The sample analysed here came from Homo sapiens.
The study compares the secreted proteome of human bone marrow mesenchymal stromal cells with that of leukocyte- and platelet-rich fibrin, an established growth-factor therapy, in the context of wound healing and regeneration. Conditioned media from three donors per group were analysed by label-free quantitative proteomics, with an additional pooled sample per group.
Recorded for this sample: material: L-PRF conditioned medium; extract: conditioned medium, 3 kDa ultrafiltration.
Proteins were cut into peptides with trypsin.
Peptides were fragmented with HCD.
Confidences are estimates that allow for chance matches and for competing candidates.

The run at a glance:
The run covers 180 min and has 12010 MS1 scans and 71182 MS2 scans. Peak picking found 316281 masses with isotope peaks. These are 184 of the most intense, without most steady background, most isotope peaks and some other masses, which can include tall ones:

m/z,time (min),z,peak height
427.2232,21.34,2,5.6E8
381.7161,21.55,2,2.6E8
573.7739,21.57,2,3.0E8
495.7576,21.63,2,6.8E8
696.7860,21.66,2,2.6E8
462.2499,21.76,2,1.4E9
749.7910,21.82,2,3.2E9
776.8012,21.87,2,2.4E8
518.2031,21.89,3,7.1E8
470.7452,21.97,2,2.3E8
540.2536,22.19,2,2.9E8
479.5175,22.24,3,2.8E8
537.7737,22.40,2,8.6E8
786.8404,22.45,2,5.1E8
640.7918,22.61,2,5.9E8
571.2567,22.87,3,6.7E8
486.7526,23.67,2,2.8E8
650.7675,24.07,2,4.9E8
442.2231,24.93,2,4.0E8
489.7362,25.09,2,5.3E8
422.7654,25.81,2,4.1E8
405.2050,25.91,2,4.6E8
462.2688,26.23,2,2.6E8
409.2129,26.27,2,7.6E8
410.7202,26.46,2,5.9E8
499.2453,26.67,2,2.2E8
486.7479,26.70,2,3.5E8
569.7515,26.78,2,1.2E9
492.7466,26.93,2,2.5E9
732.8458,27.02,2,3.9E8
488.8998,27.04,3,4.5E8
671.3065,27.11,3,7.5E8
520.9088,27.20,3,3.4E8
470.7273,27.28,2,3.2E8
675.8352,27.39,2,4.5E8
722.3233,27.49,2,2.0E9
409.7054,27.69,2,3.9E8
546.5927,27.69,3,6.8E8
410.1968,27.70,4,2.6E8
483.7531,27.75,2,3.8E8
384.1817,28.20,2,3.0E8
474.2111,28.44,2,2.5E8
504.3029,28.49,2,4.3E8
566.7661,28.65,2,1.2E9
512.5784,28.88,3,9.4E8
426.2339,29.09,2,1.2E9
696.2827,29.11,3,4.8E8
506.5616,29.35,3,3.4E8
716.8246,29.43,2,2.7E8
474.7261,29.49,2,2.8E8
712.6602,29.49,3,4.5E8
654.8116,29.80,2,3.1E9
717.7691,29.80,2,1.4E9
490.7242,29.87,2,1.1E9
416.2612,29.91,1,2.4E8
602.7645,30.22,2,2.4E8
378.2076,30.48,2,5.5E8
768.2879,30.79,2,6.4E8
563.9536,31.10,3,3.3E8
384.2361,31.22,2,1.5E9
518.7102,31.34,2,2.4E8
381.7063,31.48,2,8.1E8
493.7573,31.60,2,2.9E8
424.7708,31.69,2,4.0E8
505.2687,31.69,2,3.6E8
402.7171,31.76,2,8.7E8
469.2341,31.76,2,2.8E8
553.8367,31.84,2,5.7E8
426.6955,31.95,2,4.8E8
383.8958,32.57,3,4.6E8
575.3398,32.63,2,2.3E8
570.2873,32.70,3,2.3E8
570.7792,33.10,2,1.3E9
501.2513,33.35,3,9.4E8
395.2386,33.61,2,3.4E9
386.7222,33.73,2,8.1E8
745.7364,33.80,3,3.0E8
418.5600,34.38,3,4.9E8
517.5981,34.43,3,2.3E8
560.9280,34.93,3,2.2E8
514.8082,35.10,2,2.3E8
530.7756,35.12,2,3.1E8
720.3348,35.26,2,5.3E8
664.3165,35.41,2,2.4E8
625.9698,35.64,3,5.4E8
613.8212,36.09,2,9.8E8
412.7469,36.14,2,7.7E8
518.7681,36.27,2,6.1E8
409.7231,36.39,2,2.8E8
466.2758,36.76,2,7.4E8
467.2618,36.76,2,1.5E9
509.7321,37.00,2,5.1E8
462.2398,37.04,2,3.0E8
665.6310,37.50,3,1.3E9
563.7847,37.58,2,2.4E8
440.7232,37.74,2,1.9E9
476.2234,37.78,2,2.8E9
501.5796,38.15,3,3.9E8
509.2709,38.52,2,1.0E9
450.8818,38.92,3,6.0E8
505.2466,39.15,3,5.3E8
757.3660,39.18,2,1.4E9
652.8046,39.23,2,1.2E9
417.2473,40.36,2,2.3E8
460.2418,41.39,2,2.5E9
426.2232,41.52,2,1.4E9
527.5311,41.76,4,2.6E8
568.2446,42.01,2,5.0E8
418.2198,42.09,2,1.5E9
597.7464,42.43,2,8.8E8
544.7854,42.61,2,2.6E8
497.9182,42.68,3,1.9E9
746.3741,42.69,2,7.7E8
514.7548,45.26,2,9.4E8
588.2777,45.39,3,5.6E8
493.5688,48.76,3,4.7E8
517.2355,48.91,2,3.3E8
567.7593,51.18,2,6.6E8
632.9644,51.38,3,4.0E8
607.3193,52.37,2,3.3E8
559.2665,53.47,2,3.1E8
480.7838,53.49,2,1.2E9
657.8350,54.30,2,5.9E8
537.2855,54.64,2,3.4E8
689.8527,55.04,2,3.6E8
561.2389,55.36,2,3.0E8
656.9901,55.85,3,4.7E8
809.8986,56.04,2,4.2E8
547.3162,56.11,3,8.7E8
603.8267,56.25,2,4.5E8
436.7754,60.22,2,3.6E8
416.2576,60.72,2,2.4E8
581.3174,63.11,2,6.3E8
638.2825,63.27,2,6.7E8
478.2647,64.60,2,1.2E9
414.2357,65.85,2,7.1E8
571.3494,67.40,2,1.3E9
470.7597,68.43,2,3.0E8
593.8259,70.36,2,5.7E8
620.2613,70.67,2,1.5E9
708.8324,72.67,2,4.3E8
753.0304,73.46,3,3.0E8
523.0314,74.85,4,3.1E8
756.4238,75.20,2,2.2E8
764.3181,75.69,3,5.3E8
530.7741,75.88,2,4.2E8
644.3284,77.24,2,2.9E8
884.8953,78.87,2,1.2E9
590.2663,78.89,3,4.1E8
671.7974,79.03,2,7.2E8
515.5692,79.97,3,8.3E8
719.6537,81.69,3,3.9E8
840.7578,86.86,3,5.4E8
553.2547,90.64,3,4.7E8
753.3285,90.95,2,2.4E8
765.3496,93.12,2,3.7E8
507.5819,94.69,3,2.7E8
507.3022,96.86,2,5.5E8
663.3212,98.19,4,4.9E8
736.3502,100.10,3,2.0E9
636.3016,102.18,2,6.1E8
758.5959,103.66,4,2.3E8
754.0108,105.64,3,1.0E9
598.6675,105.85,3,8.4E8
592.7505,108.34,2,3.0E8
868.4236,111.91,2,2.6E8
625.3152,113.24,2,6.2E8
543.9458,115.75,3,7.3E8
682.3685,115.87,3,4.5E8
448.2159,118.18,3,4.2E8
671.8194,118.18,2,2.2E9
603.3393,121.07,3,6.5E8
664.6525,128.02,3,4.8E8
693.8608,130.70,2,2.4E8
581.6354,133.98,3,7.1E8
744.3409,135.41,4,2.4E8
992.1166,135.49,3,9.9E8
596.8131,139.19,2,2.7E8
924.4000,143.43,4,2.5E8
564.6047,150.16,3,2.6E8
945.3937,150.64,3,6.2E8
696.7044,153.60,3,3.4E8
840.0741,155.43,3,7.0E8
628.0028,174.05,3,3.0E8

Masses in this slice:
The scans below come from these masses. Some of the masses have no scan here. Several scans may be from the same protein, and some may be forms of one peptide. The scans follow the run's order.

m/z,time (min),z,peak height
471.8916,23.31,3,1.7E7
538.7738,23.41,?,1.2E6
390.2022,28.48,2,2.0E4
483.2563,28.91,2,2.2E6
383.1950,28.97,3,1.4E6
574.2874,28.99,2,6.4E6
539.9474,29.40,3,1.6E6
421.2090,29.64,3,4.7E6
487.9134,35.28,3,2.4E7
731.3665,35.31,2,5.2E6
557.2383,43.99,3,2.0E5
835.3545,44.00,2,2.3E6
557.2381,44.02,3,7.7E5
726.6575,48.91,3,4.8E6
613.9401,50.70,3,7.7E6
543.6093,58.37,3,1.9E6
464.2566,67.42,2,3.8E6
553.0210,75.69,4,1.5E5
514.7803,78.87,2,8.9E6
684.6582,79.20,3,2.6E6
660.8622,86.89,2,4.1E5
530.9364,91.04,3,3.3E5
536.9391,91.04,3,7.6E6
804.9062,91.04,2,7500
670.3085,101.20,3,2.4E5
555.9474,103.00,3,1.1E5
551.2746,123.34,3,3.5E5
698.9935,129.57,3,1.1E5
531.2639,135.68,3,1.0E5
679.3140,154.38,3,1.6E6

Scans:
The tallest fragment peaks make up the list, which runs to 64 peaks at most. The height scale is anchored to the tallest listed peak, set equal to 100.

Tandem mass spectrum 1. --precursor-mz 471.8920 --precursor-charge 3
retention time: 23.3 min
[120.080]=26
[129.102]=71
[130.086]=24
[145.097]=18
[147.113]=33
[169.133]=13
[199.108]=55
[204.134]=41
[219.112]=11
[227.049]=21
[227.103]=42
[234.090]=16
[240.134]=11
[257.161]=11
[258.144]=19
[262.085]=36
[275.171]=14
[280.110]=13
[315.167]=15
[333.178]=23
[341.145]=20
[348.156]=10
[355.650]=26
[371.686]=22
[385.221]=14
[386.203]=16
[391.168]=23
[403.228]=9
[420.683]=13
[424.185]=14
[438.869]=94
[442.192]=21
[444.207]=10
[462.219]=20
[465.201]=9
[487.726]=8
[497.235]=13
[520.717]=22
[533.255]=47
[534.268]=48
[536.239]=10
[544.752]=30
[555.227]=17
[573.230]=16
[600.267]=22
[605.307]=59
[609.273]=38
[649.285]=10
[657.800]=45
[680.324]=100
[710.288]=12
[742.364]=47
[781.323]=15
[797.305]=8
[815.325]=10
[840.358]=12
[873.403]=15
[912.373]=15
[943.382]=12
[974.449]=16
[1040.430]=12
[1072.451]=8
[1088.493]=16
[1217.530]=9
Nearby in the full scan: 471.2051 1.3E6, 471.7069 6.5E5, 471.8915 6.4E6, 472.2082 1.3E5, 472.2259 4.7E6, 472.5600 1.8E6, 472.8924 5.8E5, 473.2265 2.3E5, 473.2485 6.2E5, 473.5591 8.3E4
Likeliest peptide: VPENTMHAMQQK
Chance of being right: 99%
From: Alpha-actinin-1 (ACTN1, P12814)
Peak annotations:
y(1)-H2O: 129.102
y(1)-NH3: 130.086
y(1): 147.113
a(2): 169.133
y(2)-H2O: 257.161
y(2)-NH3: 258.144
y(2): 275.171
int. PEN: 341.145
y(6)^2: 371.686
y(3)-H2O: 385.221
y(3)-NH3: 386.203
y(3): 403.228
y(11)^3: 438.869
int. PENT: 442.192
y(8)^2: 487.726
y(4): 534.268
y(9)-NH3^2: 536.239
y(9)^2: 544.752
int. PENTM: 573.230
y(10)-H2O^2: 600.267
y(5): 605.307
y(10)^2: 609.273
y(11)-NH3^2: 649.285
y(11)^2: 657.800
int. PENTMH: 710.288
y(6): 742.364
y(7): 873.403
y(8): 974.449
y(9): 1088.493
y(10): 1217.530

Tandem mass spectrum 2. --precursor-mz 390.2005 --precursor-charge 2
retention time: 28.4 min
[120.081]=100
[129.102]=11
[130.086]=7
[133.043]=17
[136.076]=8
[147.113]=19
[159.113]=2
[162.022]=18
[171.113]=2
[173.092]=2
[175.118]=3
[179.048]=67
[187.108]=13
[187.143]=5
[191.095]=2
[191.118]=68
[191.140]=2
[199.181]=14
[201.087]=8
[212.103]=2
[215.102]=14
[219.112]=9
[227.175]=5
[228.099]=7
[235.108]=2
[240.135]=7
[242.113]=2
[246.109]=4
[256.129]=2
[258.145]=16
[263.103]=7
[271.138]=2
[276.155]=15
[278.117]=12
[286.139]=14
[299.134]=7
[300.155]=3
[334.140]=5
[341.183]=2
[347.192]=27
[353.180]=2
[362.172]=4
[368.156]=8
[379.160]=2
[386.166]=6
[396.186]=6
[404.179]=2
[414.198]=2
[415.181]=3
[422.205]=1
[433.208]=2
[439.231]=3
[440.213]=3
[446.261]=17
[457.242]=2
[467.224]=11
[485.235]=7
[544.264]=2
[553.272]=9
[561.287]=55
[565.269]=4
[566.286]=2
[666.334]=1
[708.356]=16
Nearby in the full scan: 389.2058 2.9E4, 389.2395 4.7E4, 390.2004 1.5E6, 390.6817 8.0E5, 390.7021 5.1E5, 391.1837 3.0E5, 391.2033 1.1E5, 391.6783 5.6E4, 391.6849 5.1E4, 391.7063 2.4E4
Likeliest peptide: AFDVAEK
Chance of being right: 99%
From: Alpha-actinin-1 (ACTN1, P12814)
Peak annotations:
immonium F: 120.081
y(1)-H2O: 129.102
y(1)-NH3: 130.086
y(1): 147.113
int. VA: 171.113
int. AE-CO: 173.092
int. DV-CO: 187.108
a(2): 191.118
int. AE: 201.087
int. DV: 215.102
b(2): 219.112
int. FD-CO: 235.108
y(2)-H2O: 258.145
int. FD: 263.103
y(2): 276.155
int. DVA: 286.139
int. VAE: 300.155
b(3): 334.140
y(3): 347.192
int. FDV: 362.172
int. DVAE: 415.181
b(4): 433.208
y(4): 446.261
y(5)-NH3: 544.264
y(5): 561.287
y(6): 708.356

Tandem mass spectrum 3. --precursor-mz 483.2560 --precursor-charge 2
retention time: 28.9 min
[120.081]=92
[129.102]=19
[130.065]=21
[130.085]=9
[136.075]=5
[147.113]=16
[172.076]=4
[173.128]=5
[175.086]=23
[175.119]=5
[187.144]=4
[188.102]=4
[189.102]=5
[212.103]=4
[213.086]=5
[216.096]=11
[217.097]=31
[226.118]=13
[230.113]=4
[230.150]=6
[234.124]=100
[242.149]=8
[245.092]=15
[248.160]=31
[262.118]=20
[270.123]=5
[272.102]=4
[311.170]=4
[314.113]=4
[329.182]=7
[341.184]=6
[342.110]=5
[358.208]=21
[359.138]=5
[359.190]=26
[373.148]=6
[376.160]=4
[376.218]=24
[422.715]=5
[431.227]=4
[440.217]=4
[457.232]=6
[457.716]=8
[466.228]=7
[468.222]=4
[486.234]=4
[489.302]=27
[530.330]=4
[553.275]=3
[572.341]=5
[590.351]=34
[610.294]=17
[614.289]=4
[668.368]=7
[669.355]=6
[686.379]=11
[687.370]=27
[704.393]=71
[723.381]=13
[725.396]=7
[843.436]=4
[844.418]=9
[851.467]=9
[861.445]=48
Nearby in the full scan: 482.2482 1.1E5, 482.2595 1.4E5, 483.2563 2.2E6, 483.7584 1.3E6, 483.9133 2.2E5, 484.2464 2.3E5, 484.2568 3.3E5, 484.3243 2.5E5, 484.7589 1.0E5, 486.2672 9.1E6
Likeliest peptide: NFNTLQTK
Chance of being right: 99%
From: Alpha-actinin-1 (ACTN1, P12814) (or a close relative)
Peak annotations:
immonium F: 120.081
y(1)-H2O: 129.102
y(1)-NH3: 130.085
y(1): 147.113
int. NT-CO: 188.102
int. QT-H2O: 212.103
int. NT: 216.096
int. QT: 230.113
y(2)-H2O: 230.150
a(2): 234.124
int. LQ: 242.149
b(2)-NH3: 245.092
y(2): 248.160
b(2): 262.118
int. NTL-H2O: 311.170
int. NTL: 329.182
y(3)-H2O: 358.208
b(3)-NH3: 359.138
y(3)-NH3: 359.190
b(3): 376.160
y(3): 376.218
y(4): 489.302
y(5)-H2O: 572.341
y(5): 590.351
y(6)-H2O: 686.379
y(6)-NH3: 687.370
y(6): 704.393
y(7): 851.467

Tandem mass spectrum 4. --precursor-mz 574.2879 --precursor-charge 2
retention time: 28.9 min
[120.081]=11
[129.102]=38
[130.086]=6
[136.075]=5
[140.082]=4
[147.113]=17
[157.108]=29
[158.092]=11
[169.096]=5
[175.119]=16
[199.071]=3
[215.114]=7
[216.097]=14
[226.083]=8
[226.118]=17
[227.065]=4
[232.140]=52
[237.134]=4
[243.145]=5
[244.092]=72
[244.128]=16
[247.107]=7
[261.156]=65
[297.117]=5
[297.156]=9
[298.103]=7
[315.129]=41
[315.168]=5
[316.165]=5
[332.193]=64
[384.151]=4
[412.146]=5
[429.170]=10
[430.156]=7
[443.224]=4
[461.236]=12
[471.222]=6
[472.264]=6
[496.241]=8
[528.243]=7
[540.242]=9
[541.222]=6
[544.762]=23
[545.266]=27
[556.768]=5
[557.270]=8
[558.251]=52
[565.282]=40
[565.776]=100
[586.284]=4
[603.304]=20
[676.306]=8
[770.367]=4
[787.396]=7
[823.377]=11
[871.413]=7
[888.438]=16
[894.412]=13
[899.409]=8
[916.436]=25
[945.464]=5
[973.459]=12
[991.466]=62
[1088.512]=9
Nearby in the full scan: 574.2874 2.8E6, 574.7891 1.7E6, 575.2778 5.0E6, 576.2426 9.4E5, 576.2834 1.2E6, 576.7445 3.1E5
Likeliest peptide: RPAFMPSEGR
Chance of being right: 99%
From: Alpha-actinin-1 (ACTN1, P12814)
Peak annotations:
immonium F: 120.081
y(1)-H2O: 157.108
y(1)-NH3: 158.092
int. PA: 169.096
y(1): 175.119
y(2)-NH3: 215.114
y(2): 232.140
b(2)-NH3: 237.134
int. PAF: 316.165
b(4): 472.264
y(9)^2: 496.241
y(5)-NH3: 528.243
y(5): 545.266
parent-H2O^2: 565.282
parent-NH3^2: 565.776
b(5)-NH3: 586.284
b(5): 603.304
y(6): 676.306
b(7)-NH3: 770.367
b(7): 787.396
y(7): 823.377
a(8): 888.438
y(8): 894.412
b(8)-NH3: 899.409
b(8): 916.436
a(9): 945.464
b(9): 973.459
y(9): 991.466

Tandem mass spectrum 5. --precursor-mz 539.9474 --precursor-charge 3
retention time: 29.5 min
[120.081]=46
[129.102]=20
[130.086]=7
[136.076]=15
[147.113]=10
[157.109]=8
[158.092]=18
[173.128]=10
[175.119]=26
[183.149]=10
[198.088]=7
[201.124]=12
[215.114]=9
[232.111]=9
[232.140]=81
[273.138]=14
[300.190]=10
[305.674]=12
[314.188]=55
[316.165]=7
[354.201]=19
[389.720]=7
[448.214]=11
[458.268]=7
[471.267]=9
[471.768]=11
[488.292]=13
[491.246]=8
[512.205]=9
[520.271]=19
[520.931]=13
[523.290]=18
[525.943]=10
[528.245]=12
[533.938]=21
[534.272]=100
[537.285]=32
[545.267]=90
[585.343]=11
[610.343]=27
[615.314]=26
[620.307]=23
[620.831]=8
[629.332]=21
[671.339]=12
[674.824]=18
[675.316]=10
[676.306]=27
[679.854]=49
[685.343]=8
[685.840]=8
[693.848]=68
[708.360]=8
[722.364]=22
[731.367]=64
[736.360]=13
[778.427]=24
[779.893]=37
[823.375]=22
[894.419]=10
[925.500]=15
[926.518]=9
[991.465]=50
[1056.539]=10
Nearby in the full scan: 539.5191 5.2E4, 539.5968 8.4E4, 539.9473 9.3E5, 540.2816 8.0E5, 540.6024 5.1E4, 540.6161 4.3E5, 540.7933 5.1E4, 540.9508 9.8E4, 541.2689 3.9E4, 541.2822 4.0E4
Relative to scan 4, this peptide measures about 470.26 Da heavier. Recurring here: scan 4's y(1), y(2), y(5), y(6), y(7), y(8) and y(9). Moved by the same mass, divided by the ion's charge: that scan's y(9)^2 to 731.367 (y(13)^2 here).
Likeliest peptide: RLSNRPAFMPSEGR
Chance of being right: 99%
From: Alpha-actinin-1 (ACTN1, P12814)
Peak annotations:
immonium F: 120.081
y(1)-H2O: 157.109
y(1)-NH3: 158.092
int. LS-CO: 173.128
y(1): 175.119
int. LS: 201.124
y(2)-NH3: 215.114
y(2): 232.140
y(5)^2: 273.138
b(5)-NH3^2: 305.674
b(5)^2: 314.188
int. PAF: 316.165
b(6)-NH3^2: 354.201
b(7)-NH3^2: 389.720
y(4): 448.214
b(4): 471.267
b(8)^2: 471.768
y(5)-NH3: 528.245
parent-H2O^3: 533.938
parent-NH3^3: 534.272
b(9)^2: 537.285
y(5): 545.267
b(5)-NH3: 610.343
b(11)^2: 629.332
y(12)^2: 674.824
y(6): 676.306
b(12)-NH3^2: 685.343
b(12)-NH3^2 iso1: 685.840
b(12)^2: 693.848
b(13)^2: 722.364
y(13)^2: 731.367
b(7)-NH3: 778.427
y(7): 823.375
y(8): 894.419
b(8)-NH3: 925.500
y(9): 991.465
b(9)-NH3: 1056.539

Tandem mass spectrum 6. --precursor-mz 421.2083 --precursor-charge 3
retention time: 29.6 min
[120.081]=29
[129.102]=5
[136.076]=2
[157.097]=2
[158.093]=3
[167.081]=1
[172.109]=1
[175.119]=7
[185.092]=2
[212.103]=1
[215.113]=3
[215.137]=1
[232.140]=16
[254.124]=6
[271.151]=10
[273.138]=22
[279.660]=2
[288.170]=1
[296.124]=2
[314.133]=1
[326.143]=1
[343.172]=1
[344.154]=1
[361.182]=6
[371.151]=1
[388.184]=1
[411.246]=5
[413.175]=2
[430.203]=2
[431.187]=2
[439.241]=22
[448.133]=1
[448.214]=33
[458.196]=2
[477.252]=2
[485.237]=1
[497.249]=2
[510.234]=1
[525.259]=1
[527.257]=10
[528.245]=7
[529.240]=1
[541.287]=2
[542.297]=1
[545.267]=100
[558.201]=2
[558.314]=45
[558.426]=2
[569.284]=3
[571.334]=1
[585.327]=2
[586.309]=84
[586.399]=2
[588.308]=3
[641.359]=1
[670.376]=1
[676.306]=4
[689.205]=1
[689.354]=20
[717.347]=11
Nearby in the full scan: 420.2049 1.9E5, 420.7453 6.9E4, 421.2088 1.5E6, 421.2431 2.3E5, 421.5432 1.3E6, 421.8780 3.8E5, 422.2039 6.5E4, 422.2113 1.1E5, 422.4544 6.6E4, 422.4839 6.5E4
Relative to scan 4, the neutral mass is about 114.04 Da heavier. Shared peaks include scan 4's y(1), y(2), y(5) and y(6). Moved by the same mass: scan 4's b(4) to 586.309 (b(5) here), b(5) to 717.347 (b(6) here).
Likeliest peptide: NRPAFMPSEGR
Chance of being right: 99%
From: Alpha-actinin-1 (ACTN1, P12814)
Peak annotations:
immonium F: 120.081
int. PS-CO: 157.097
y(1)-NH3: 158.093
int. PS-H2O: 167.081
y(1): 175.119
int. PS: 185.092
y(2)-NH3: 215.113
y(2): 232.140
b(2)-NH3: 254.124
b(2): 271.151
y(5)^2: 273.138
int. PSE-H2O: 296.124
int. PSE: 314.133
y(3)-H2O: 343.172
y(3)-NH3: 344.154
y(3): 361.182
a(4): 411.246
y(4)-H2O: 430.203
y(4)-NH3: 431.187
b(4): 439.241
y(4): 448.214
y(5)-H2O: 527.257
y(5)-NH3: 528.245
y(5): 545.267
a(5): 558.314
b(5)-NH3: 569.284
b(5): 586.309
y(6): 676.306
a(6): 689.354
b(6): 717.347

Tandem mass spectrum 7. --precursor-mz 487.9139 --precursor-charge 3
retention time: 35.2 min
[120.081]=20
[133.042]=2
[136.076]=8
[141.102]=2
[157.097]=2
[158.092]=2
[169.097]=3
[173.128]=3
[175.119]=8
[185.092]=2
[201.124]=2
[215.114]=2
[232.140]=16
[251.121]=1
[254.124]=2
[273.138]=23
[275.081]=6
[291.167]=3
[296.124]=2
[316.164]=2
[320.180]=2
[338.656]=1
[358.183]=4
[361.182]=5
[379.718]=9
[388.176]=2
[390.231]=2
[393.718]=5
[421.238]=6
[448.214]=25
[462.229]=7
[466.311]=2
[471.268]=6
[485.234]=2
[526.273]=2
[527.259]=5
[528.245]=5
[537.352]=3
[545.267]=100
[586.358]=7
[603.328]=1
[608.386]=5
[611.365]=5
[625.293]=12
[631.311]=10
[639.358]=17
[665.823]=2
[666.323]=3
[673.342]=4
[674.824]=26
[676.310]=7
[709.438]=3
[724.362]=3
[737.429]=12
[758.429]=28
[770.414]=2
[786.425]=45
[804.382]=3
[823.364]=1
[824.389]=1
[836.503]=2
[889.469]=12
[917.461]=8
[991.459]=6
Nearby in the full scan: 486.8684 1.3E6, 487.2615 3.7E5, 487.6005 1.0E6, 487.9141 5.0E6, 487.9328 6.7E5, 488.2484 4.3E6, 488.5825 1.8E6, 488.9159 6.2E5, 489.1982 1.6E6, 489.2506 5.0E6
Against scan 5, this peptide measures about 156.10 Da lighter. Shared peaks include scan 5's y(2), y(4), y(5), y(5)^2, y(6), y(7), y(9) and y(12)^2. Shifted by that mass, divided by the ion's charge: scan 5's b(8)^2 to 393.718 (b(7)^2 here).
Likeliest peptide: LSNRPAFMPSEGR
Chance of being right: 99%
From: Alpha-actinin-1 (ACTN1, P12814)
Peak annotations:
immonium F: 120.081
int. PA-CO: 141.102
int. PS-CO: 157.097
y(1)-NH3: 158.092
int. PA: 169.097
a(2): 173.128
y(1): 175.119
int. PS: 185.092
b(2): 201.124
y(2)-NH3: 215.114
y(2): 232.140
y(5)^2: 273.138
int. PAF: 316.164
b(6)^2: 320.180
y(6)^2: 338.656
int. SNR: 358.183
y(3): 361.182
b(7)^2: 393.718
y(4): 448.214
b(4): 471.268
y(5)-H2O: 527.259
y(5)-NH3: 528.245
y(5): 545.267
a(6): 611.365
y(11)^2: 631.311
b(6): 639.358
y(12)-H2O^2: 665.823
y(12)-H2O^2 iso1: 666.323
y(12)^2: 674.824
y(6): 676.310
a(7): 758.429
b(7): 786.425
y(7): 823.364
a(8): 889.469
b(8): 917.461
y(9): 991.459

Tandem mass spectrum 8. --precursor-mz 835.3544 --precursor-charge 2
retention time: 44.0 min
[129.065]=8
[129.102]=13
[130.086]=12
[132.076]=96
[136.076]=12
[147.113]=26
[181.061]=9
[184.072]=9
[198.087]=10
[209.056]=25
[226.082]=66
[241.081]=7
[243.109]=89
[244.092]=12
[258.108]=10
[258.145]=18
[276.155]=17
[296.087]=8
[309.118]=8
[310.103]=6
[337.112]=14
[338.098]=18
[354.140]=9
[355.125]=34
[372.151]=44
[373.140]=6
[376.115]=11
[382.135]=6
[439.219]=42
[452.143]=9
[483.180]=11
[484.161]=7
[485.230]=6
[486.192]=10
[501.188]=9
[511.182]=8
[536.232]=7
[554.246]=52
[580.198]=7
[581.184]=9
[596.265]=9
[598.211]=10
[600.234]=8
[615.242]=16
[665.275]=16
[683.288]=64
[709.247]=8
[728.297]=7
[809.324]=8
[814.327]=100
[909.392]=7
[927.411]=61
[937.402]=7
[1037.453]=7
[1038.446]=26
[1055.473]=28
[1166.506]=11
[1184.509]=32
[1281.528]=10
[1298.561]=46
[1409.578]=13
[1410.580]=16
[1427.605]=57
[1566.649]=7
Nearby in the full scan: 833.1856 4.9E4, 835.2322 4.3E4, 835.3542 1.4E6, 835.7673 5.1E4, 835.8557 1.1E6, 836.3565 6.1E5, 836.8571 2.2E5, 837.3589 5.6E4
Likeliest peptide: NQENEQLMEDYEK
Chance of being right: 99%
From: Alpha-actinin-1 (ACTN1, P12814)
Peak annotations:
y(1)-H2O: 129.102
y(1)-NH3: 130.086
immonium Y: 136.076
y(1): 147.113
b(2)-NH3: 226.082
b(2): 243.109
int. EN: 244.092
int. QE: 258.108
y(2)-H2O: 258.145
y(2): 276.155
b(3)-H2O: 354.140
b(3)-NH3: 355.125
b(3): 372.151
int. MED: 376.115
y(3): 439.219
b(4): 486.192
y(4)-H2O: 536.232
y(4): 554.246
b(5)-NH3: 598.211
b(5): 615.242
y(5)-H2O: 665.275
y(5): 683.288
y(6): 814.327
y(7): 927.411
y(8)-H2O: 1037.453
y(8)-NH3: 1038.446
y(8): 1055.473
y(9)-H2O: 1166.506
y(9): 1184.509
y(10)-NH3: 1281.528
y(10): 1298.561
y(11)-H2O: 1409.578
y(11)-NH3: 1410.580
y(11): 1427.605

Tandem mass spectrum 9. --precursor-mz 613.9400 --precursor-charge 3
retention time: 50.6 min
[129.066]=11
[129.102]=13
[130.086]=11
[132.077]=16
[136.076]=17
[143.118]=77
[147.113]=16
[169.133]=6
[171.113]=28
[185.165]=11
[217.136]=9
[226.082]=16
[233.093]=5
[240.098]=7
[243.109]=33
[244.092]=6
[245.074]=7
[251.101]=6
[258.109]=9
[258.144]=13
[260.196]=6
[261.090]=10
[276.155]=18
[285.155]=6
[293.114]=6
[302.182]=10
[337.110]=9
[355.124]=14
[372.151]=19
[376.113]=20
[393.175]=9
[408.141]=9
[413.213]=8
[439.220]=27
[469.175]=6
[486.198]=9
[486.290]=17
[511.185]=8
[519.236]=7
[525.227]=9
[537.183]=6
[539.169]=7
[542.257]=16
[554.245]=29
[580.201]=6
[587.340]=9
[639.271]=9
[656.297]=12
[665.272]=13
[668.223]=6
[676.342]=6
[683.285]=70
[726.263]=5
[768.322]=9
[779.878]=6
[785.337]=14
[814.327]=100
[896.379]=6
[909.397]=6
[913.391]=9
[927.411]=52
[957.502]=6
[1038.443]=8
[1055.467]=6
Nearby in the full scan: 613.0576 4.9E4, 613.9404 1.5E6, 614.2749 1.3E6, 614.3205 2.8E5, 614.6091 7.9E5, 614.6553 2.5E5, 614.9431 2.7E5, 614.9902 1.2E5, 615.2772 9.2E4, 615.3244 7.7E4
Compared with scan 8, the neutral mass is about 170.10 Da heavier. The peaks in common include that scan's y(1), y(2), y(3), y(4), y(5), y(6), y(7) and y(8). Shifted by that mass: that scan's b(2) to 413.213 (b(4) here), b(3) to 542.257 (b(5) here), b(4) to 656.297 (b(6) here), b(5) to 785.337 (b(7) here).
Likeliest peptide: AVNQENEQLMEDYEK
Chance of being right: 99%
From: Alpha-actinin-1 (ACTN1, P12814)
Peak annotations:
y(1)-H2O: 129.102
y(1)-NH3: 130.086
immonium Y: 136.076
a(2): 143.118
y(1): 147.113
b(2): 171.113
int. EN-H2O: 226.082
int. ME-CO: 233.093
int. QE-H2O: 240.098
int. NQ: 243.109
int. EN: 244.092
int. ED: 245.074
int. QE: 258.109
y(2)-H2O: 258.144
int. ME: 261.090
y(2): 276.155
b(3): 285.155
int. YE: 293.114
int. NQE: 372.151
int. EDY: 408.141
b(4): 413.213
y(3): 439.220
y(8)-H2O^2: 519.236
b(5)-NH3: 525.227
int. EDYE: 537.183
b(5): 542.257
y(4): 554.245
b(6)-NH3: 639.271
b(6): 656.297
y(5)-H2O: 665.272
y(5): 683.285
b(7)-NH3: 768.322
b(7): 785.337
y(6): 814.327
b(8)-NH3: 896.379
y(7)-H2O: 909.397
b(8): 913.391
y(7): 927.411
y(8)-NH3: 1038.443
y(8): 1055.467

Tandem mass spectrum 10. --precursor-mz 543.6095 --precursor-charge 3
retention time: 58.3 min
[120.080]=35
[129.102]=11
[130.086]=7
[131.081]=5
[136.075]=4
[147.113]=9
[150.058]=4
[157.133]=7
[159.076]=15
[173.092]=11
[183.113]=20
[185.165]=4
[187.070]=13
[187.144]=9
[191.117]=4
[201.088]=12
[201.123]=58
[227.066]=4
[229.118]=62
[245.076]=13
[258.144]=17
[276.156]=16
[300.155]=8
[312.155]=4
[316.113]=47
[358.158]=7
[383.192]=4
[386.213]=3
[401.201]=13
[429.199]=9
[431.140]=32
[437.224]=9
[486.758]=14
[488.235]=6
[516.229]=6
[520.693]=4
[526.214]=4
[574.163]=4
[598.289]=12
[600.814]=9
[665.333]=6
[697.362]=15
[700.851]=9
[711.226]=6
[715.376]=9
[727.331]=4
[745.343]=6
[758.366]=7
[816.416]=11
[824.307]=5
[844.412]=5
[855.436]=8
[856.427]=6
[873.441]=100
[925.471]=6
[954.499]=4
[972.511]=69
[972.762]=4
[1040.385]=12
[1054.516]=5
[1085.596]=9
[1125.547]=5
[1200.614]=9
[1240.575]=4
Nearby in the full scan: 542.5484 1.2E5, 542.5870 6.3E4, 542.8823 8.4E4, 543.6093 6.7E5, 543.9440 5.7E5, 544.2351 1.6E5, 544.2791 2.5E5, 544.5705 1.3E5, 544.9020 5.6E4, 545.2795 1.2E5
Likeliest peptide: LDAEDIVGTARPDEK
Chance of being right: 99%
From: Alpha-actinin-1 (ACTN1, P12814)
Peak annotations:
y(1)-H2O: 129.102
y(1)-NH3: 130.086
int. GT-CO: 131.081
y(1): 147.113
int. GT: 159.076
int. TA: 173.092
int. DA: 187.070
int. AE: 201.088
a(2): 201.123
int. ED-H2O: 227.066
b(2): 229.118
int. ED: 245.076
y(2)-H2O: 258.144
y(2): 276.156
b(3): 300.155
int. DAE: 316.113
int. EDI: 358.158
int. GTAR: 386.213
a(4): 401.201
b(4): 429.199
int. DAED: 431.140
y(8)^2: 437.224
y(9)^2: 486.758
y(4): 488.235
b(5)-H2O: 526.214
y(11)^2: 600.814
y(12)^2: 665.333
y(6)-H2O: 697.362
y(13)^2: 700.851
y(6): 715.376
y(14)^2: 758.366
y(7): 816.416
y(8)-H2O: 855.436
y(8): 873.441
y(9)-H2O: 954.499
y(9): 972.511
y(10): 1085.596
y(11): 1200.614

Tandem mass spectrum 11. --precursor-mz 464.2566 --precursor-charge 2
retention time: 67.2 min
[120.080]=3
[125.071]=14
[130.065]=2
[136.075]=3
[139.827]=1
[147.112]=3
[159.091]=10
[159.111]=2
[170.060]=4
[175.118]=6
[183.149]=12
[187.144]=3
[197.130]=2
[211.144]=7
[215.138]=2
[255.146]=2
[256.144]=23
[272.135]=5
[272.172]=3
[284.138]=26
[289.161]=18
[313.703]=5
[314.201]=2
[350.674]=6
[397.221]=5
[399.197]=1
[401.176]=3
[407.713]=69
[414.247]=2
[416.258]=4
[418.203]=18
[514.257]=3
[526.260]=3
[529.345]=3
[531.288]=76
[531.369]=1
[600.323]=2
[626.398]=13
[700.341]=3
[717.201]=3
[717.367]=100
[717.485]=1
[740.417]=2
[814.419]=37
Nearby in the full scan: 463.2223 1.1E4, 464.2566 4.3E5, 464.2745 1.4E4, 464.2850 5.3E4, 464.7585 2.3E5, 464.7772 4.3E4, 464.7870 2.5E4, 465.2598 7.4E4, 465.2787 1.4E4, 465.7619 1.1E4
Likeliest peptide: IPWLENR
Chance of being right: 99%
From: Alpha-actinin-1 (ACTN1, P12814) (or a close relative)
Peak annotations:
immonium W: 159.091
y(1): 175.118
a(2): 183.149
b(2): 211.144
int. PW-CO: 256.144
y(2)-NH3: 272.135
int. PW: 284.138
y(2): 289.161
y(5)-NH3^2: 350.674
b(3): 397.221
y(6)-NH3^2: 399.197
y(3)-NH3: 401.176
y(6)^2: 407.713
y(3): 418.203
y(4)-NH3: 514.257
y(4): 531.288
y(5)-NH3: 700.341
y(5): 717.367
y(6): 814.419

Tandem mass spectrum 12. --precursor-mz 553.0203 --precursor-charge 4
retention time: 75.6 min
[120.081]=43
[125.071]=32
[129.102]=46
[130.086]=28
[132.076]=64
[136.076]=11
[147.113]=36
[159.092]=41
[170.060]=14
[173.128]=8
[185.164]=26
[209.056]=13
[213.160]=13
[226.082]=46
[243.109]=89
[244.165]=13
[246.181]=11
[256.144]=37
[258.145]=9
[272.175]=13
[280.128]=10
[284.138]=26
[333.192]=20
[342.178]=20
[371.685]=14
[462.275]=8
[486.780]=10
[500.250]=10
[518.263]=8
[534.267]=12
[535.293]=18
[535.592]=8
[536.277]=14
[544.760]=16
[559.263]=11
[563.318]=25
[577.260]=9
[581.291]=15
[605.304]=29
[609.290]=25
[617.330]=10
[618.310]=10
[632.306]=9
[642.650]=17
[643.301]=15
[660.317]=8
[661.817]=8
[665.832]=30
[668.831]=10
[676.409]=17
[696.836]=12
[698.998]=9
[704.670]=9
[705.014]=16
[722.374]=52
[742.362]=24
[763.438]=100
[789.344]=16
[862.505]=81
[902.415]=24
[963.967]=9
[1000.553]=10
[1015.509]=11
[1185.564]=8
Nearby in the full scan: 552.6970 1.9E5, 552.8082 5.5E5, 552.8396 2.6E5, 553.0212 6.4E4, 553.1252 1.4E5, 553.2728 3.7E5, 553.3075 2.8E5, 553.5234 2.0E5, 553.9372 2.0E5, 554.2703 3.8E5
Against scan 1, this peptide measures about 795.40 Da heavier. The peaks in common include that scan's y(1), y(4), y(5), y(6) and y(6)^2.
Likeliest peptide: PWLENRVPENTMHAMQQK
Chance of being right: 99%
From: Alpha-actinin-1 (ACTN1, P12814)
Peak annotations:
y(1)-H2O: 129.102
y(1)-NH3: 130.086
y(1): 147.113
immonium W: 159.092
a(2): 256.144
y(2)-NH3: 258.145
b(2): 284.138
y(6)^2: 371.685
y(4): 534.267
b(13)^3: 535.592
b(14)^3: 559.263
y(5): 605.304
b(10)^2: 618.310
y(16)^3: 642.650
b(11)-NH3^2: 660.317
b(11)^2: 668.831
y(17)^3: 704.670
y(6): 742.362

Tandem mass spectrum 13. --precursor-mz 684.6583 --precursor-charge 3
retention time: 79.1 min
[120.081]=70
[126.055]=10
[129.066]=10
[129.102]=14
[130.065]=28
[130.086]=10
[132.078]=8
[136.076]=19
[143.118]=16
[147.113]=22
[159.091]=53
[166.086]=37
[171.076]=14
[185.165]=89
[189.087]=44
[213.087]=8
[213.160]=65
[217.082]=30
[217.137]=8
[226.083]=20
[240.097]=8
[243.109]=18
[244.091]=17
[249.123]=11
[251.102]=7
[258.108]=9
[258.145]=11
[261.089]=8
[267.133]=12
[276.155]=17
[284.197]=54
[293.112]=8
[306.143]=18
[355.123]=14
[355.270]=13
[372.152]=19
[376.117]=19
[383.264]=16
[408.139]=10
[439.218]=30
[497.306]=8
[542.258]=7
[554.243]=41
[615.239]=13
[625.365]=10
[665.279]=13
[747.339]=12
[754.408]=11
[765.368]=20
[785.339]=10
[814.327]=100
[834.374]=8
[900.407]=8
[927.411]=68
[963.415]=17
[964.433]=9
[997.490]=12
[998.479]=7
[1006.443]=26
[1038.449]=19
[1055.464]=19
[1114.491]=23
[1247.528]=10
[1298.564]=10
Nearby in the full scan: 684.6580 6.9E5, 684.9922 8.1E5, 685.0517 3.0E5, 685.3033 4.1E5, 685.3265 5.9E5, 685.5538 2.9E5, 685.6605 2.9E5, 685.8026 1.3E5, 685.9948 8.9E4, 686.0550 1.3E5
Compared with scan 9, the neutral mass is about 212.15 Da heavier. Recurring here: that scan's y(1), y(2), y(3), y(4), y(6), y(7) and y(8). Moved by the same mass: scan 9's b(2) to 383.264 (b(4) here), b(3) to 497.306 (b(5) here), b(4) to 625.365 (b(6) here), b(5) to 754.408 (b(7) here), b(7) to 997.490 (b(9) here).
Likeliest peptide: VLAVNQENEQLMEDYEK
Chance of being right: 99%
From: Alpha-actinin-1 (ACTN1, P12814)
Peak annotations:
y(1)-H2O: 129.102
y(1)-NH3: 130.086
immonium Y: 136.076
y(1): 147.113
a(2): 185.165
b(2): 213.160
int. EN-H2O: 226.083
int. QE-H2O: 240.097
int. NQ: 243.109
int. EN: 244.091
int. QE: 258.108
y(2)-H2O: 258.145
int. ME: 261.089
y(2): 276.155
b(3): 284.197
int. YE: 293.112
a(4): 355.270
int. NQE: 372.152
int. MED: 376.117
b(4): 383.264
int. EDY: 408.139
y(3): 439.218
b(5): 497.306
y(4): 554.243
b(6): 625.365
y(5)-H2O: 665.279
b(7): 754.408
y(6): 814.327
y(7): 927.411
b(9): 997.490
y(8)-NH3: 1038.449
y(8): 1055.464
y(10): 1298.564

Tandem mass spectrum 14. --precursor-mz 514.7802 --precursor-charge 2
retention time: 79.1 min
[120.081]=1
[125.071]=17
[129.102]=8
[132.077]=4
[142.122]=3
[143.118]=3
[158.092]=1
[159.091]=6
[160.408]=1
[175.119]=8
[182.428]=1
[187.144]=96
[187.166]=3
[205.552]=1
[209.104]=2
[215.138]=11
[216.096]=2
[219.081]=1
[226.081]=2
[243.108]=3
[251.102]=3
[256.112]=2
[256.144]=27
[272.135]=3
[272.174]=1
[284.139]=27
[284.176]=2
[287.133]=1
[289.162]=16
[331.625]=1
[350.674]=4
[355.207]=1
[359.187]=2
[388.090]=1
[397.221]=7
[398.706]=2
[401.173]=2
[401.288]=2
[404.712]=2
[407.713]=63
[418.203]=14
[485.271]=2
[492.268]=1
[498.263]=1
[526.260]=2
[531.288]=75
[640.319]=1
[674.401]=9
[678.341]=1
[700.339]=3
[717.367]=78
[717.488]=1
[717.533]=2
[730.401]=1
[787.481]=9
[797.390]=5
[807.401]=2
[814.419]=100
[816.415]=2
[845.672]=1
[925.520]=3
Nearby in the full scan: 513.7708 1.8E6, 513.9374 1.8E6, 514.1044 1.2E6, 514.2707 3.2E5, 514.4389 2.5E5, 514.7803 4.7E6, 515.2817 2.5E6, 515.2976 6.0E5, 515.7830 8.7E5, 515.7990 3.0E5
Relative to scan 11, the neutral mass is about 101.05 Da heavier. Recurring here: scan 11's y(1), y(2), y(3), y(4), y(5), y(6) and y(6)^2.
Likeliest peptide: TIPWLENR
Chance of being right: 99%
From: Alpha-actinin-1 (ACTN1, P12814) (or a close relative)
Peak annotations:
y(1)-NH3: 158.092
immonium W: 159.091
y(1): 175.119
a(2): 187.144
b(2): 215.138
int. PW-CO: 256.144
y(2)-NH3: 272.135
int. PW: 284.139
y(2): 289.162
y(5)-NH3^2: 350.674
y(5)^2: 359.187
int. IPW: 397.221
y(6)-H2O^2: 398.706
y(3)-NH3: 401.173
y(6)^2: 407.713
y(3): 418.203
y(4): 531.288
y(5)-NH3: 700.339
y(5): 717.367
y(6)-NH3: 797.390
y(6): 814.419

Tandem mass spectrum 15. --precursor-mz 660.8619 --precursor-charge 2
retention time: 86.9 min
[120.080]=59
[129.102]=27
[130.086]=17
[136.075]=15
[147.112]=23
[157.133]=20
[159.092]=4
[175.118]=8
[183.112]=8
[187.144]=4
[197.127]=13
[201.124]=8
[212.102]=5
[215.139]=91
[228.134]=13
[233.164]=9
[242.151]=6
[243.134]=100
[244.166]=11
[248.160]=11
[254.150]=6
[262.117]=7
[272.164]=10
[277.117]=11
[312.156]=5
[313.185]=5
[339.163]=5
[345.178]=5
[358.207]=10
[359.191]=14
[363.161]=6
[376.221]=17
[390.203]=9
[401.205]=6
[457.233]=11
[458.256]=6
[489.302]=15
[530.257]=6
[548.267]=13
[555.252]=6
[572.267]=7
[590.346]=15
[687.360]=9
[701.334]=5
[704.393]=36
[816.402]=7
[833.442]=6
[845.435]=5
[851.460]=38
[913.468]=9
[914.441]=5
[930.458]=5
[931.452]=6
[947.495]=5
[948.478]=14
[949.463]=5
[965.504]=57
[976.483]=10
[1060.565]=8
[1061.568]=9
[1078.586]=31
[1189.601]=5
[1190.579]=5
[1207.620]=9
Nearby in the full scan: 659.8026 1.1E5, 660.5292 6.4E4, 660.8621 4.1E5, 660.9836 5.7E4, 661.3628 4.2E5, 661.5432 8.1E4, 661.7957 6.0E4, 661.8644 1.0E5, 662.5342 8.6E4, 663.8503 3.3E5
Compared with scan 3, this peptide measures about 355.21 Da heavier. The peaks in common include scan 3's y(1), y(2), y(3), y(4), y(5), y(6) and y(7).
Likeliest peptide: LEINFNTLQTK
Chance of being right: 99%
From: Alpha-actinin-1 (ACTN1, P12814) (or a close relative)
Peak annotations:
immonium F: 120.080
y(1)-H2O: 129.102
y(1)-NH3: 130.086
y(1): 147.112
a(2): 215.139
int. IN: 228.134
int. LQ: 242.151
b(2): 243.134
y(2): 248.160
int. NF: 262.117
y(3)-H2O: 358.207
y(3)-NH3: 359.191
y(3): 376.221
y(4): 489.302
y(5): 590.346
y(6)-NH3: 687.360
y(6): 704.393
y(7)-H2O: 833.442
y(7): 851.460
y(8)-H2O: 947.495
y(8)-NH3: 948.478
y(8): 965.504
y(9)-NH3: 1061.568
y(9): 1078.586
y(10): 1207.620

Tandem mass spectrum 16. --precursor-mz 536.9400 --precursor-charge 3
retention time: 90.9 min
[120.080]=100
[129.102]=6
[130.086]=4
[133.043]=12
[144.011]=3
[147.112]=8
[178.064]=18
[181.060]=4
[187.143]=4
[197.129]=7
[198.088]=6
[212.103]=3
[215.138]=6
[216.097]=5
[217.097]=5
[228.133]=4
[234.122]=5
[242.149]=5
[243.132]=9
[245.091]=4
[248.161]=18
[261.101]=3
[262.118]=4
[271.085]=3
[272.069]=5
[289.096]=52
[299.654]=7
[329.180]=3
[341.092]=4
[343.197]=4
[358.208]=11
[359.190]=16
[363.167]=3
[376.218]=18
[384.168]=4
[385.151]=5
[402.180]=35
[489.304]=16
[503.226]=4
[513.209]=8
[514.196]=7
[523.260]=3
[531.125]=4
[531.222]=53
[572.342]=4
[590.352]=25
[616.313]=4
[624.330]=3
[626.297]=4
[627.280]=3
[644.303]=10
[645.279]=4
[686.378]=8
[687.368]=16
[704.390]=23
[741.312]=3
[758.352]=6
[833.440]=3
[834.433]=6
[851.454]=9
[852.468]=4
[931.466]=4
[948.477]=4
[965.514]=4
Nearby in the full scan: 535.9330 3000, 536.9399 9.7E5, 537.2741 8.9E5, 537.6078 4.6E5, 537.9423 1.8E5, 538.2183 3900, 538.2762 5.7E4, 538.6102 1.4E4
Compared with scan 15, this peptide measures about 288.09 Da heavier. Recurring here: scan 15's y(1), y(2), y(3), y(4), y(5), y(6), y(7) and y(8). Shifted by that mass: that scan's b(2) to 531.222 (b(4) here).
Likeliest peptide: C(cam)QLEINFNTLQTK
Chance of being right: 99%
From: Alpha-actinin-1 (ACTN1, P12814) (or a close relative)
Peak annotations:
immonium F: 120.080
y(1)-H2O: 129.102
y(1)-NH3: 130.086
a(1): 133.043
y(1): 147.112
int. TL-CO: 187.143
int. TL-H2O: 197.129
int. NT-H2O: 198.088
int. TL: 215.138
int. NT: 216.097
int. IN: 228.133
int. NF-CO: 234.122
int. QL: 242.149
int. LE: 243.132
y(2): 248.161
a(2): 261.101
int. NF: 262.118
b(2)-H2O: 271.085
b(2)-NH3: 272.069
b(2): 289.096
int. NTL: 329.180
int. TLQ: 343.197
y(3)-H2O: 358.208
y(3)-NH3: 359.190
int. FNT: 363.167
y(3): 376.218
b(3)-H2O: 384.168
b(3)-NH3: 385.151
b(3): 402.180
y(4): 489.304
a(4): 503.226
b(4)-H2O: 513.209
b(4)-NH3: 514.196
b(4): 531.222
y(5)-H2O: 572.342
y(5): 590.352
a(5): 616.313
b(5)-H2O: 626.297
b(5)-NH3: 627.280
b(5): 644.303
y(6)-H2O: 686.378
y(6)-NH3: 687.368
y(6): 704.390
b(6)-NH3: 741.312
b(6): 758.352
y(7)-H2O: 833.440
y(7)-NH3: 834.433
y(7): 851.454
y(8)-NH3: 948.477
y(8): 965.514

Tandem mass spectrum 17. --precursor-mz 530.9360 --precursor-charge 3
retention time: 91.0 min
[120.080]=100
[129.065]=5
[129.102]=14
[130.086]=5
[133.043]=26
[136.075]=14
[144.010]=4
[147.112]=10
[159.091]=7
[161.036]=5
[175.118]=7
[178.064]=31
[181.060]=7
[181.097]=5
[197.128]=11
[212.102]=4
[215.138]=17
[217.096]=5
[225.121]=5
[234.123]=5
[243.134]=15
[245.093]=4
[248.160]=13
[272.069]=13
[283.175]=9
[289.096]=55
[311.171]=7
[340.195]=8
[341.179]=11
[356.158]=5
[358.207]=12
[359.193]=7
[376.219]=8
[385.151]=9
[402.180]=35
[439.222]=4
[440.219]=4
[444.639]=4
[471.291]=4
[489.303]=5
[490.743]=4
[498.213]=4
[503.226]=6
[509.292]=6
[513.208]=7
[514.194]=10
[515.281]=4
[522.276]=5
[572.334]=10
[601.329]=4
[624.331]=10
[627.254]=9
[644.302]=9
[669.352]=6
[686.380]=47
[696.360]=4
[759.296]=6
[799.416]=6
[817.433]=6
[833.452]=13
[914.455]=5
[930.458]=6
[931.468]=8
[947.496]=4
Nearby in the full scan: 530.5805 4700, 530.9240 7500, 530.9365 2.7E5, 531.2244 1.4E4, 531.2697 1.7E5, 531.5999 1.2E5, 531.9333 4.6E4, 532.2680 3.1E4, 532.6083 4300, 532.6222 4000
Compared with scan 16, the neutral mass is about 18.01 Da lighter. The peaks in common include that scan's b(2), b(3), b(5), y(1), y(2), y(3) and y(4). Shifted by that mass: scan 16's y(5) to 572.334, y(6) to 686.380, y(7) to 833.452, y(8) to 947.496.
Likeliest peptide: C(cam)QLEINFNT(-h2o)LQTK
Chance of being right: 90%
From: Alpha-actinin-1 (ACTN1, P12814) (or a close relative)
Peak annotations:
immonium F: 120.080
y(1)-H2O: 129.102
y(1)-NH3: 130.086
a(1): 133.043
y(1): 147.112
int. T(-h2o)L: 197.128
int. LE-CO: 215.138
int. LE-H2O: 225.121
int. LE: 243.134
y(2): 248.160
b(2)-NH3: 272.069
b(2): 289.096
int. NT(-h2o)L: 311.171
y(3)-H2O: 358.207
y(3)-NH3: 359.193
y(3): 376.219
b(3)-NH3: 385.151
b(3): 402.180
y(4)-H2O: 471.291
y(4): 489.303
b(4)-H2O: 513.208
b(4)-NH3: 514.194
y(9)-NH3^2: 522.276
y(5): 572.334
b(5): 644.302
y(6)-NH3: 669.352
y(6): 686.380
y(7): 833.452
y(8)-NH3: 930.458
y(8): 947.496

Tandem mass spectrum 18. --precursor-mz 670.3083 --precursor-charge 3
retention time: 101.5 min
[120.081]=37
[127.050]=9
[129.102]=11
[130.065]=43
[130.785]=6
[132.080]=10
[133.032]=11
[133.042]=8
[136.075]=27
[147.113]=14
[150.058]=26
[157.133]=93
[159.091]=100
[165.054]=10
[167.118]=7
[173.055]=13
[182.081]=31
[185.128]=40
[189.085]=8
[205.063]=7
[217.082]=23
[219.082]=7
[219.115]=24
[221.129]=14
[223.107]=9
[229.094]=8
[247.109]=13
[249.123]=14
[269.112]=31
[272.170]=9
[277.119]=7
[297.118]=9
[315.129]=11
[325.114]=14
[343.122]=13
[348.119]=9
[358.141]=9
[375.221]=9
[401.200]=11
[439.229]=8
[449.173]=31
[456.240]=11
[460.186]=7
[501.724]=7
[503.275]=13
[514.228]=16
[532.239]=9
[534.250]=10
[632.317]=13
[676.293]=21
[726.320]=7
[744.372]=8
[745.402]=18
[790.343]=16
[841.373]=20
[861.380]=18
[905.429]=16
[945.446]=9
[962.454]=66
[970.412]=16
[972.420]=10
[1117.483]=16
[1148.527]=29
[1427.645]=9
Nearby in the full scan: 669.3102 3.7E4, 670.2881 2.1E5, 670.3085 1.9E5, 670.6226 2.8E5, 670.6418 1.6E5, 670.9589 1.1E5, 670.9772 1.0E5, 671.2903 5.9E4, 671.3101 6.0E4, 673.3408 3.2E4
Likeliest peptide: M(ox)VSDINNAWGC(cam)LEQVEK
Chance of being right: 99%
From: Alpha-actinin-1 (ACTN1, P12814)
Peak annotations:
y(1)-H2O: 129.102
y(2)-NH3^2: 130.065
immonium C(cam): 133.042
y(1): 147.113
immonium W: 159.091
a(2): 219.115
b(2)-H2O: 229.094
b(2): 247.109
y(3): 375.221
b(4): 449.173
int. GC(cam)LE: 460.186
y(4): 503.275
y(5): 632.317
b(6): 676.293
y(6): 745.402
b(7): 790.343
b(8): 861.380
y(7): 905.429
y(8)-NH3: 945.446
y(8): 962.454
y(9): 1148.527

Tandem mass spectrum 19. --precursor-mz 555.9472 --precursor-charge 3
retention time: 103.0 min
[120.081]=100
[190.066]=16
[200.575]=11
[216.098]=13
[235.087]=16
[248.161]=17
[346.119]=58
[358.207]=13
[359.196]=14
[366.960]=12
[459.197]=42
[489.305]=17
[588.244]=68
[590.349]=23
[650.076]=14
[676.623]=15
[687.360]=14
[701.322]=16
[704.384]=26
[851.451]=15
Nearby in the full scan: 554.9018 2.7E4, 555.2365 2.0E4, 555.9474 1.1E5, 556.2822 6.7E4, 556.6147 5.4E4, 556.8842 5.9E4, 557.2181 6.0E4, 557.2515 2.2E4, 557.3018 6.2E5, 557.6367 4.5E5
Compared with scan 16, the neutral mass is about 57.02 Da heavier. The peaks in common include that scan's y(2), y(4), y(5), y(6) and y(7). Shifted by that mass: that scan's b(2) to 346.119, b(3) to 459.197, b(4) to 588.244, b(5) to 701.322.
Likeliest peptide: (cam)-C(cam)QLEINFNTLQTK
Chance of being right: 75%
From: Alpha-actinin-1 (ACTN1, P12814) (or a close relative), if the peptide is right
Peak annotations:
immonium F: 120.081
a(1): 190.066
int. NT: 216.098
y(2): 248.161
b(2): 346.119
y(3)-H2O: 358.207
y(3)-NH3: 359.196
b(3): 459.197
y(4): 489.305
b(4): 588.244
y(5): 590.349
y(6)-NH3: 687.360
b(5): 701.322
y(6): 704.384
y(7): 851.451

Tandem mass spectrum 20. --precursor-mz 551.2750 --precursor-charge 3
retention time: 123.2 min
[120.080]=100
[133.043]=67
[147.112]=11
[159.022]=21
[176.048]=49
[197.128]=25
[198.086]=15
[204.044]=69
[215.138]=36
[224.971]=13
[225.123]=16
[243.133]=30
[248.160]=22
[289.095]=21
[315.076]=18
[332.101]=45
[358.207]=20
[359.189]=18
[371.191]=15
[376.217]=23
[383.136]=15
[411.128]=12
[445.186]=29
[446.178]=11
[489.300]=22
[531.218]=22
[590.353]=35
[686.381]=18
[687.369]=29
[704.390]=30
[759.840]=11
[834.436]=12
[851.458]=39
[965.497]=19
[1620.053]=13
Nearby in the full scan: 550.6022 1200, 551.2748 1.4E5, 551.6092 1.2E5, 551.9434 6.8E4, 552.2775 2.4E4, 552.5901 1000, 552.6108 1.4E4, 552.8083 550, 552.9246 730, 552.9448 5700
Compared with scan 16, this peptide measures about 43.00 Da heavier. Shared peaks include scan 16's y(1), y(2), y(3), y(4), y(5), y(6), y(7) and y(8). Moved by the same mass: scan 16's b(2) to 332.101, b(3) to 445.186.
Likeliest peptide: (carb)-C(cam)QLEINFNTLQTK
Chance of being right: 90%
From: Alpha-actinin-1 (ACTN1, P12814) (or a close relative)
Peak annotations:
immonium F: 120.080
immonium C(cam): 133.043
y(1): 147.112
a(1): 176.048
int. TL-H2O: 197.128
b(1): 204.044
int. TL: 215.138
int. LE-H2O: 225.123
int. LE: 243.133
y(2): 248.160
b(2)-NH3: 315.076
b(2): 332.101
y(3)-H2O: 358.207
y(3)-NH3: 359.189
int. QLE: 371.191
y(3): 376.217
b(3): 445.186
y(4): 489.300
y(5): 590.353
y(6)-H2O: 686.381
y(6)-NH3: 687.369
y(6): 704.390
y(7)-NH3: 834.436
y(7): 851.458
y(8): 965.497

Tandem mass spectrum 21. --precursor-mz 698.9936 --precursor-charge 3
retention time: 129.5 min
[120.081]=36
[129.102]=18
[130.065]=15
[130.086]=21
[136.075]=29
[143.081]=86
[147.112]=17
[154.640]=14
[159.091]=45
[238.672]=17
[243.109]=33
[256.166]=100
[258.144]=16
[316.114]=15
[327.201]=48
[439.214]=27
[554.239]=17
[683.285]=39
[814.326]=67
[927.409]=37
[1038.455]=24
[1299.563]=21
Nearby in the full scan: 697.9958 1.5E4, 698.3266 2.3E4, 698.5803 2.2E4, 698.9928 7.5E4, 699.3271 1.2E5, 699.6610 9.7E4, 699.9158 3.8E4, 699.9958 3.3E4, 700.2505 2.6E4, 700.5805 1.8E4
Compared with scan 13, the neutral mass is about 43.01 Da heavier. Shared peaks include scan 13's y(1), y(3), y(4), y(6) and y(7). Moved by the same mass: that scan's b(2) to 256.166, b(3) to 327.201.
Likeliest peptide: (carb)-VLAVNQENEQLMEDYEK
Chance of being right: 85%
From: Alpha-actinin-1 (ACTN1, P12814)
Peak annotations:
y(1)-H2O: 129.102
y(1)-NH3: 130.086
immonium Y: 136.075
b(1): 143.081
y(1): 147.112
int. NQ: 243.109
b(2): 256.166
y(2)-H2O: 258.144
b(3): 327.201
y(3): 439.214
y(4): 554.239
y(5): 683.285
y(6): 814.326
y(7): 927.409

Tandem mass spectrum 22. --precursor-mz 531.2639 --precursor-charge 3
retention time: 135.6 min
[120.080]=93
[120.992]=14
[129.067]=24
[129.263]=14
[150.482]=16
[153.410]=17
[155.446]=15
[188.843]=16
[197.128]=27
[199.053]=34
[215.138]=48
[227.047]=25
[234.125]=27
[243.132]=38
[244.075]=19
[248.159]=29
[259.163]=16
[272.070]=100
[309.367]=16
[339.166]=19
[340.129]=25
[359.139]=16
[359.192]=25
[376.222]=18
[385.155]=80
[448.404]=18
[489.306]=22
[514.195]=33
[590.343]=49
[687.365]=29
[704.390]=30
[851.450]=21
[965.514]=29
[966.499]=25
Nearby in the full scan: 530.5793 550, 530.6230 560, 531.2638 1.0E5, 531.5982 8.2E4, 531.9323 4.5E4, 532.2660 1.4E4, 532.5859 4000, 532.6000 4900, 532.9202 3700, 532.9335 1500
Compared with scan 16, this peptide measures about 17.03 Da lighter. The peaks in common include that scan's y(2), y(3), y(4), y(5), y(6), y(7) and y(8). Shifted by that mass: scan 16's b(2) to 272.070, b(3) to 385.155, b(4) to 514.195.
Likeliest peptide: C(cam)Q(-nh3)LEINFNTLQTK
Chance of being right: 75%
From: Alpha-actinin-1 (ACTN1, P12814) (or a close relative), if the peptide is right
Peak annotations:
immonium F: 120.080
int. TL-H2O: 197.128
int. TL: 215.138
int. LE: 243.132
a(2): 244.075
y(2): 248.159
b(2): 272.070
y(3)-NH3: 359.192
y(3): 376.222
b(3): 385.155
y(4): 489.306
b(4): 514.195
y(5): 590.343
y(6)-NH3: 687.365
y(6): 704.390
y(7): 851.450
y(8): 965.514

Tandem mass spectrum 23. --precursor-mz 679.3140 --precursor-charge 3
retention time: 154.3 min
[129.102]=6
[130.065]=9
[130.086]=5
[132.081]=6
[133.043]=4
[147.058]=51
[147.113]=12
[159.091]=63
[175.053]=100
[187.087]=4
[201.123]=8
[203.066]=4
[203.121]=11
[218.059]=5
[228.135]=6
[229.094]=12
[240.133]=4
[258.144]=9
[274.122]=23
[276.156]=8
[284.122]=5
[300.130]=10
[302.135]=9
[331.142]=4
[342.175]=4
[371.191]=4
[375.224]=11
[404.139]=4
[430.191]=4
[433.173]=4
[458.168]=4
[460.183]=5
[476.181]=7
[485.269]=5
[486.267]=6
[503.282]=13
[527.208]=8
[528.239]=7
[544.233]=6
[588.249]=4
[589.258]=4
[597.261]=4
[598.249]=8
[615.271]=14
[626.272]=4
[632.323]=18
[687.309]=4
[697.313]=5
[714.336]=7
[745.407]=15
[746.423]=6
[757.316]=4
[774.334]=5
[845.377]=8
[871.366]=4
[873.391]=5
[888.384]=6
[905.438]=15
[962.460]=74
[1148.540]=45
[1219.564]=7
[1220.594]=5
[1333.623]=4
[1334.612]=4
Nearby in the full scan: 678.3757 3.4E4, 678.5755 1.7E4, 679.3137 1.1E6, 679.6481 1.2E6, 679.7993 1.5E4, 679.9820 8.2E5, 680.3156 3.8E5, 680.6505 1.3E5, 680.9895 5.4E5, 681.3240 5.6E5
Compared with scan 18, the neutral mass is about 27.02 Da heavier. Recurring here: that scan's y(1), y(3), y(4), y(5), y(6), y(7), y(8) and y(9). Moved by the same mass: scan 18's b(2) to 274.122, b(4) to 476.181, b(8) to 888.384.
Likeliest peptide: (carb)-MVSDINNAWGC(cam)LEQVEK
Chance of being right: 90%
From: Alpha-actinin-1 (ACTN1, P12814)
Peak annotations:
y(1)-H2O: 129.102
y(1)-NH3: 130.086
immonium C(cam): 133.043
a(1): 147.058
y(1): 147.113
immonium W: 159.091
b(1): 175.053
int. SD: 203.066
int. GC(cam): 218.059
int. IN: 228.135
int. NN: 229.094
y(2)-H2O: 258.144
b(2): 274.122
y(2): 276.156
int. VSD-H2O: 284.122
int. NNA: 300.130
int. VSD: 302.135
int. GC(cam)L: 331.142
int. INN: 342.175
int. LEQ: 371.191
y(3): 375.224
int. WGC(cam): 404.139
int. SDIN: 430.191
b(4)-H2O: 458.168
int. GC(cam)LE: 460.183
b(4): 476.181
y(4)-H2O: 485.269
y(4): 503.282
b(5): 589.258
y(5): 632.323
y(6): 745.407
b(8)-NH3: 871.366
y(15)-NH3^2: 873.391
b(8): 888.384
y(7): 905.438
y(8): 962.460
y(9): 1148.540
y(11): 1333.623

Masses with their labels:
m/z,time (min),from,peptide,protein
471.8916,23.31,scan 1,VPENTMHAMQQK,ACTN1
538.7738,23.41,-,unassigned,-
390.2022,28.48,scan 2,AFDVAEK,ACTN1
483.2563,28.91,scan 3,NFNTLQTK,ACTN1 (or a close relative)
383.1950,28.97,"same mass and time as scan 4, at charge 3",RPAFMPSEGR,ACTN1
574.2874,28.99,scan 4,RPAFMPSEGR,ACTN1
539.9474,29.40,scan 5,RLSNRPAFMPSEGR,ACTN1
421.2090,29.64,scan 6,NRPAFMPSEGR,ACTN1
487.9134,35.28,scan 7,LSNRPAFMPSEGR,ACTN1
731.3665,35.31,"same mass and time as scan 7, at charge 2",LSNRPAFMPSEGR,ACTN1
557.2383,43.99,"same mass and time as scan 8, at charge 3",NQENEQLMEDYEK,ACTN1
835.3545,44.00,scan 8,NQENEQLMEDYEK,ACTN1
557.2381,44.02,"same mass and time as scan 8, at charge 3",NQENEQLMEDYEK,ACTN1
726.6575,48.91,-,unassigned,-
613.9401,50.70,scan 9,AVNQENEQLMEDYEK,ACTN1
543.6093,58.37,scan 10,LDAEDIVGTARPDEK,ACTN1
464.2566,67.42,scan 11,IPWLENR,ACTN1 (or a close relative)
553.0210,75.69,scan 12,PWLENRVPENTMHAMQQK,ACTN1
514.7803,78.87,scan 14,TIPWLENR,ACTN1 (or a close relative)
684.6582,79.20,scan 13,VLAVNQENEQLMEDYEK,ACTN1
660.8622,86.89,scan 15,LEINFNTLQTK,ACTN1 (or a close relative)
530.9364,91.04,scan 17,C(cam)QLEINFNT(-h2o)LQTK,ACTN1 (or a close relative)
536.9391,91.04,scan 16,C(cam)QLEINFNTLQTK,ACTN1 (or a close relative)
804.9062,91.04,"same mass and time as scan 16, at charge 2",C(cam)QLEINFNTLQTK,ACTN1 (or a close relative)
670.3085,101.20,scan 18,M(ox)VSDINNAWGC(cam)LEQVEK,ACTN1
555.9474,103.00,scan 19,(cam)-C(cam)QLEINFNTLQTK (uncertain),"ACTN1 (or a close relative), if the peptide is right"
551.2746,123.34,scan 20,(carb)-C(cam)QLEINFNTLQTK,ACTN1 (or a close relative)
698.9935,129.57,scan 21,(carb)-VLAVNQENEQLMEDYEK,ACTN1
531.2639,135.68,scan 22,C(cam)Q(-nh3)LEINFNTLQTK (uncertain),"ACTN1 (or a close relative), if the peptide is right"
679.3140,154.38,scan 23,(carb)-MVSDINNAWGC(cam)LEQVEK,ACTN1

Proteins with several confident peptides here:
- Scans 1, 2, 3, 4, 5, 6, 7, 8, 9, 10, 11, 12, 13, 14, 15, 16, 17, 18, 20, 21 and 23: 17 peptides of Alpha-actinin-1 (ACTN1, P12814). These scans cover residues 208-214, 222-236, 265-281, 293-312, 332-344 and 346-376 of its 892 residues. 5 of the peptides could also come from a close relative. Scans 19 and 22 may belong here too.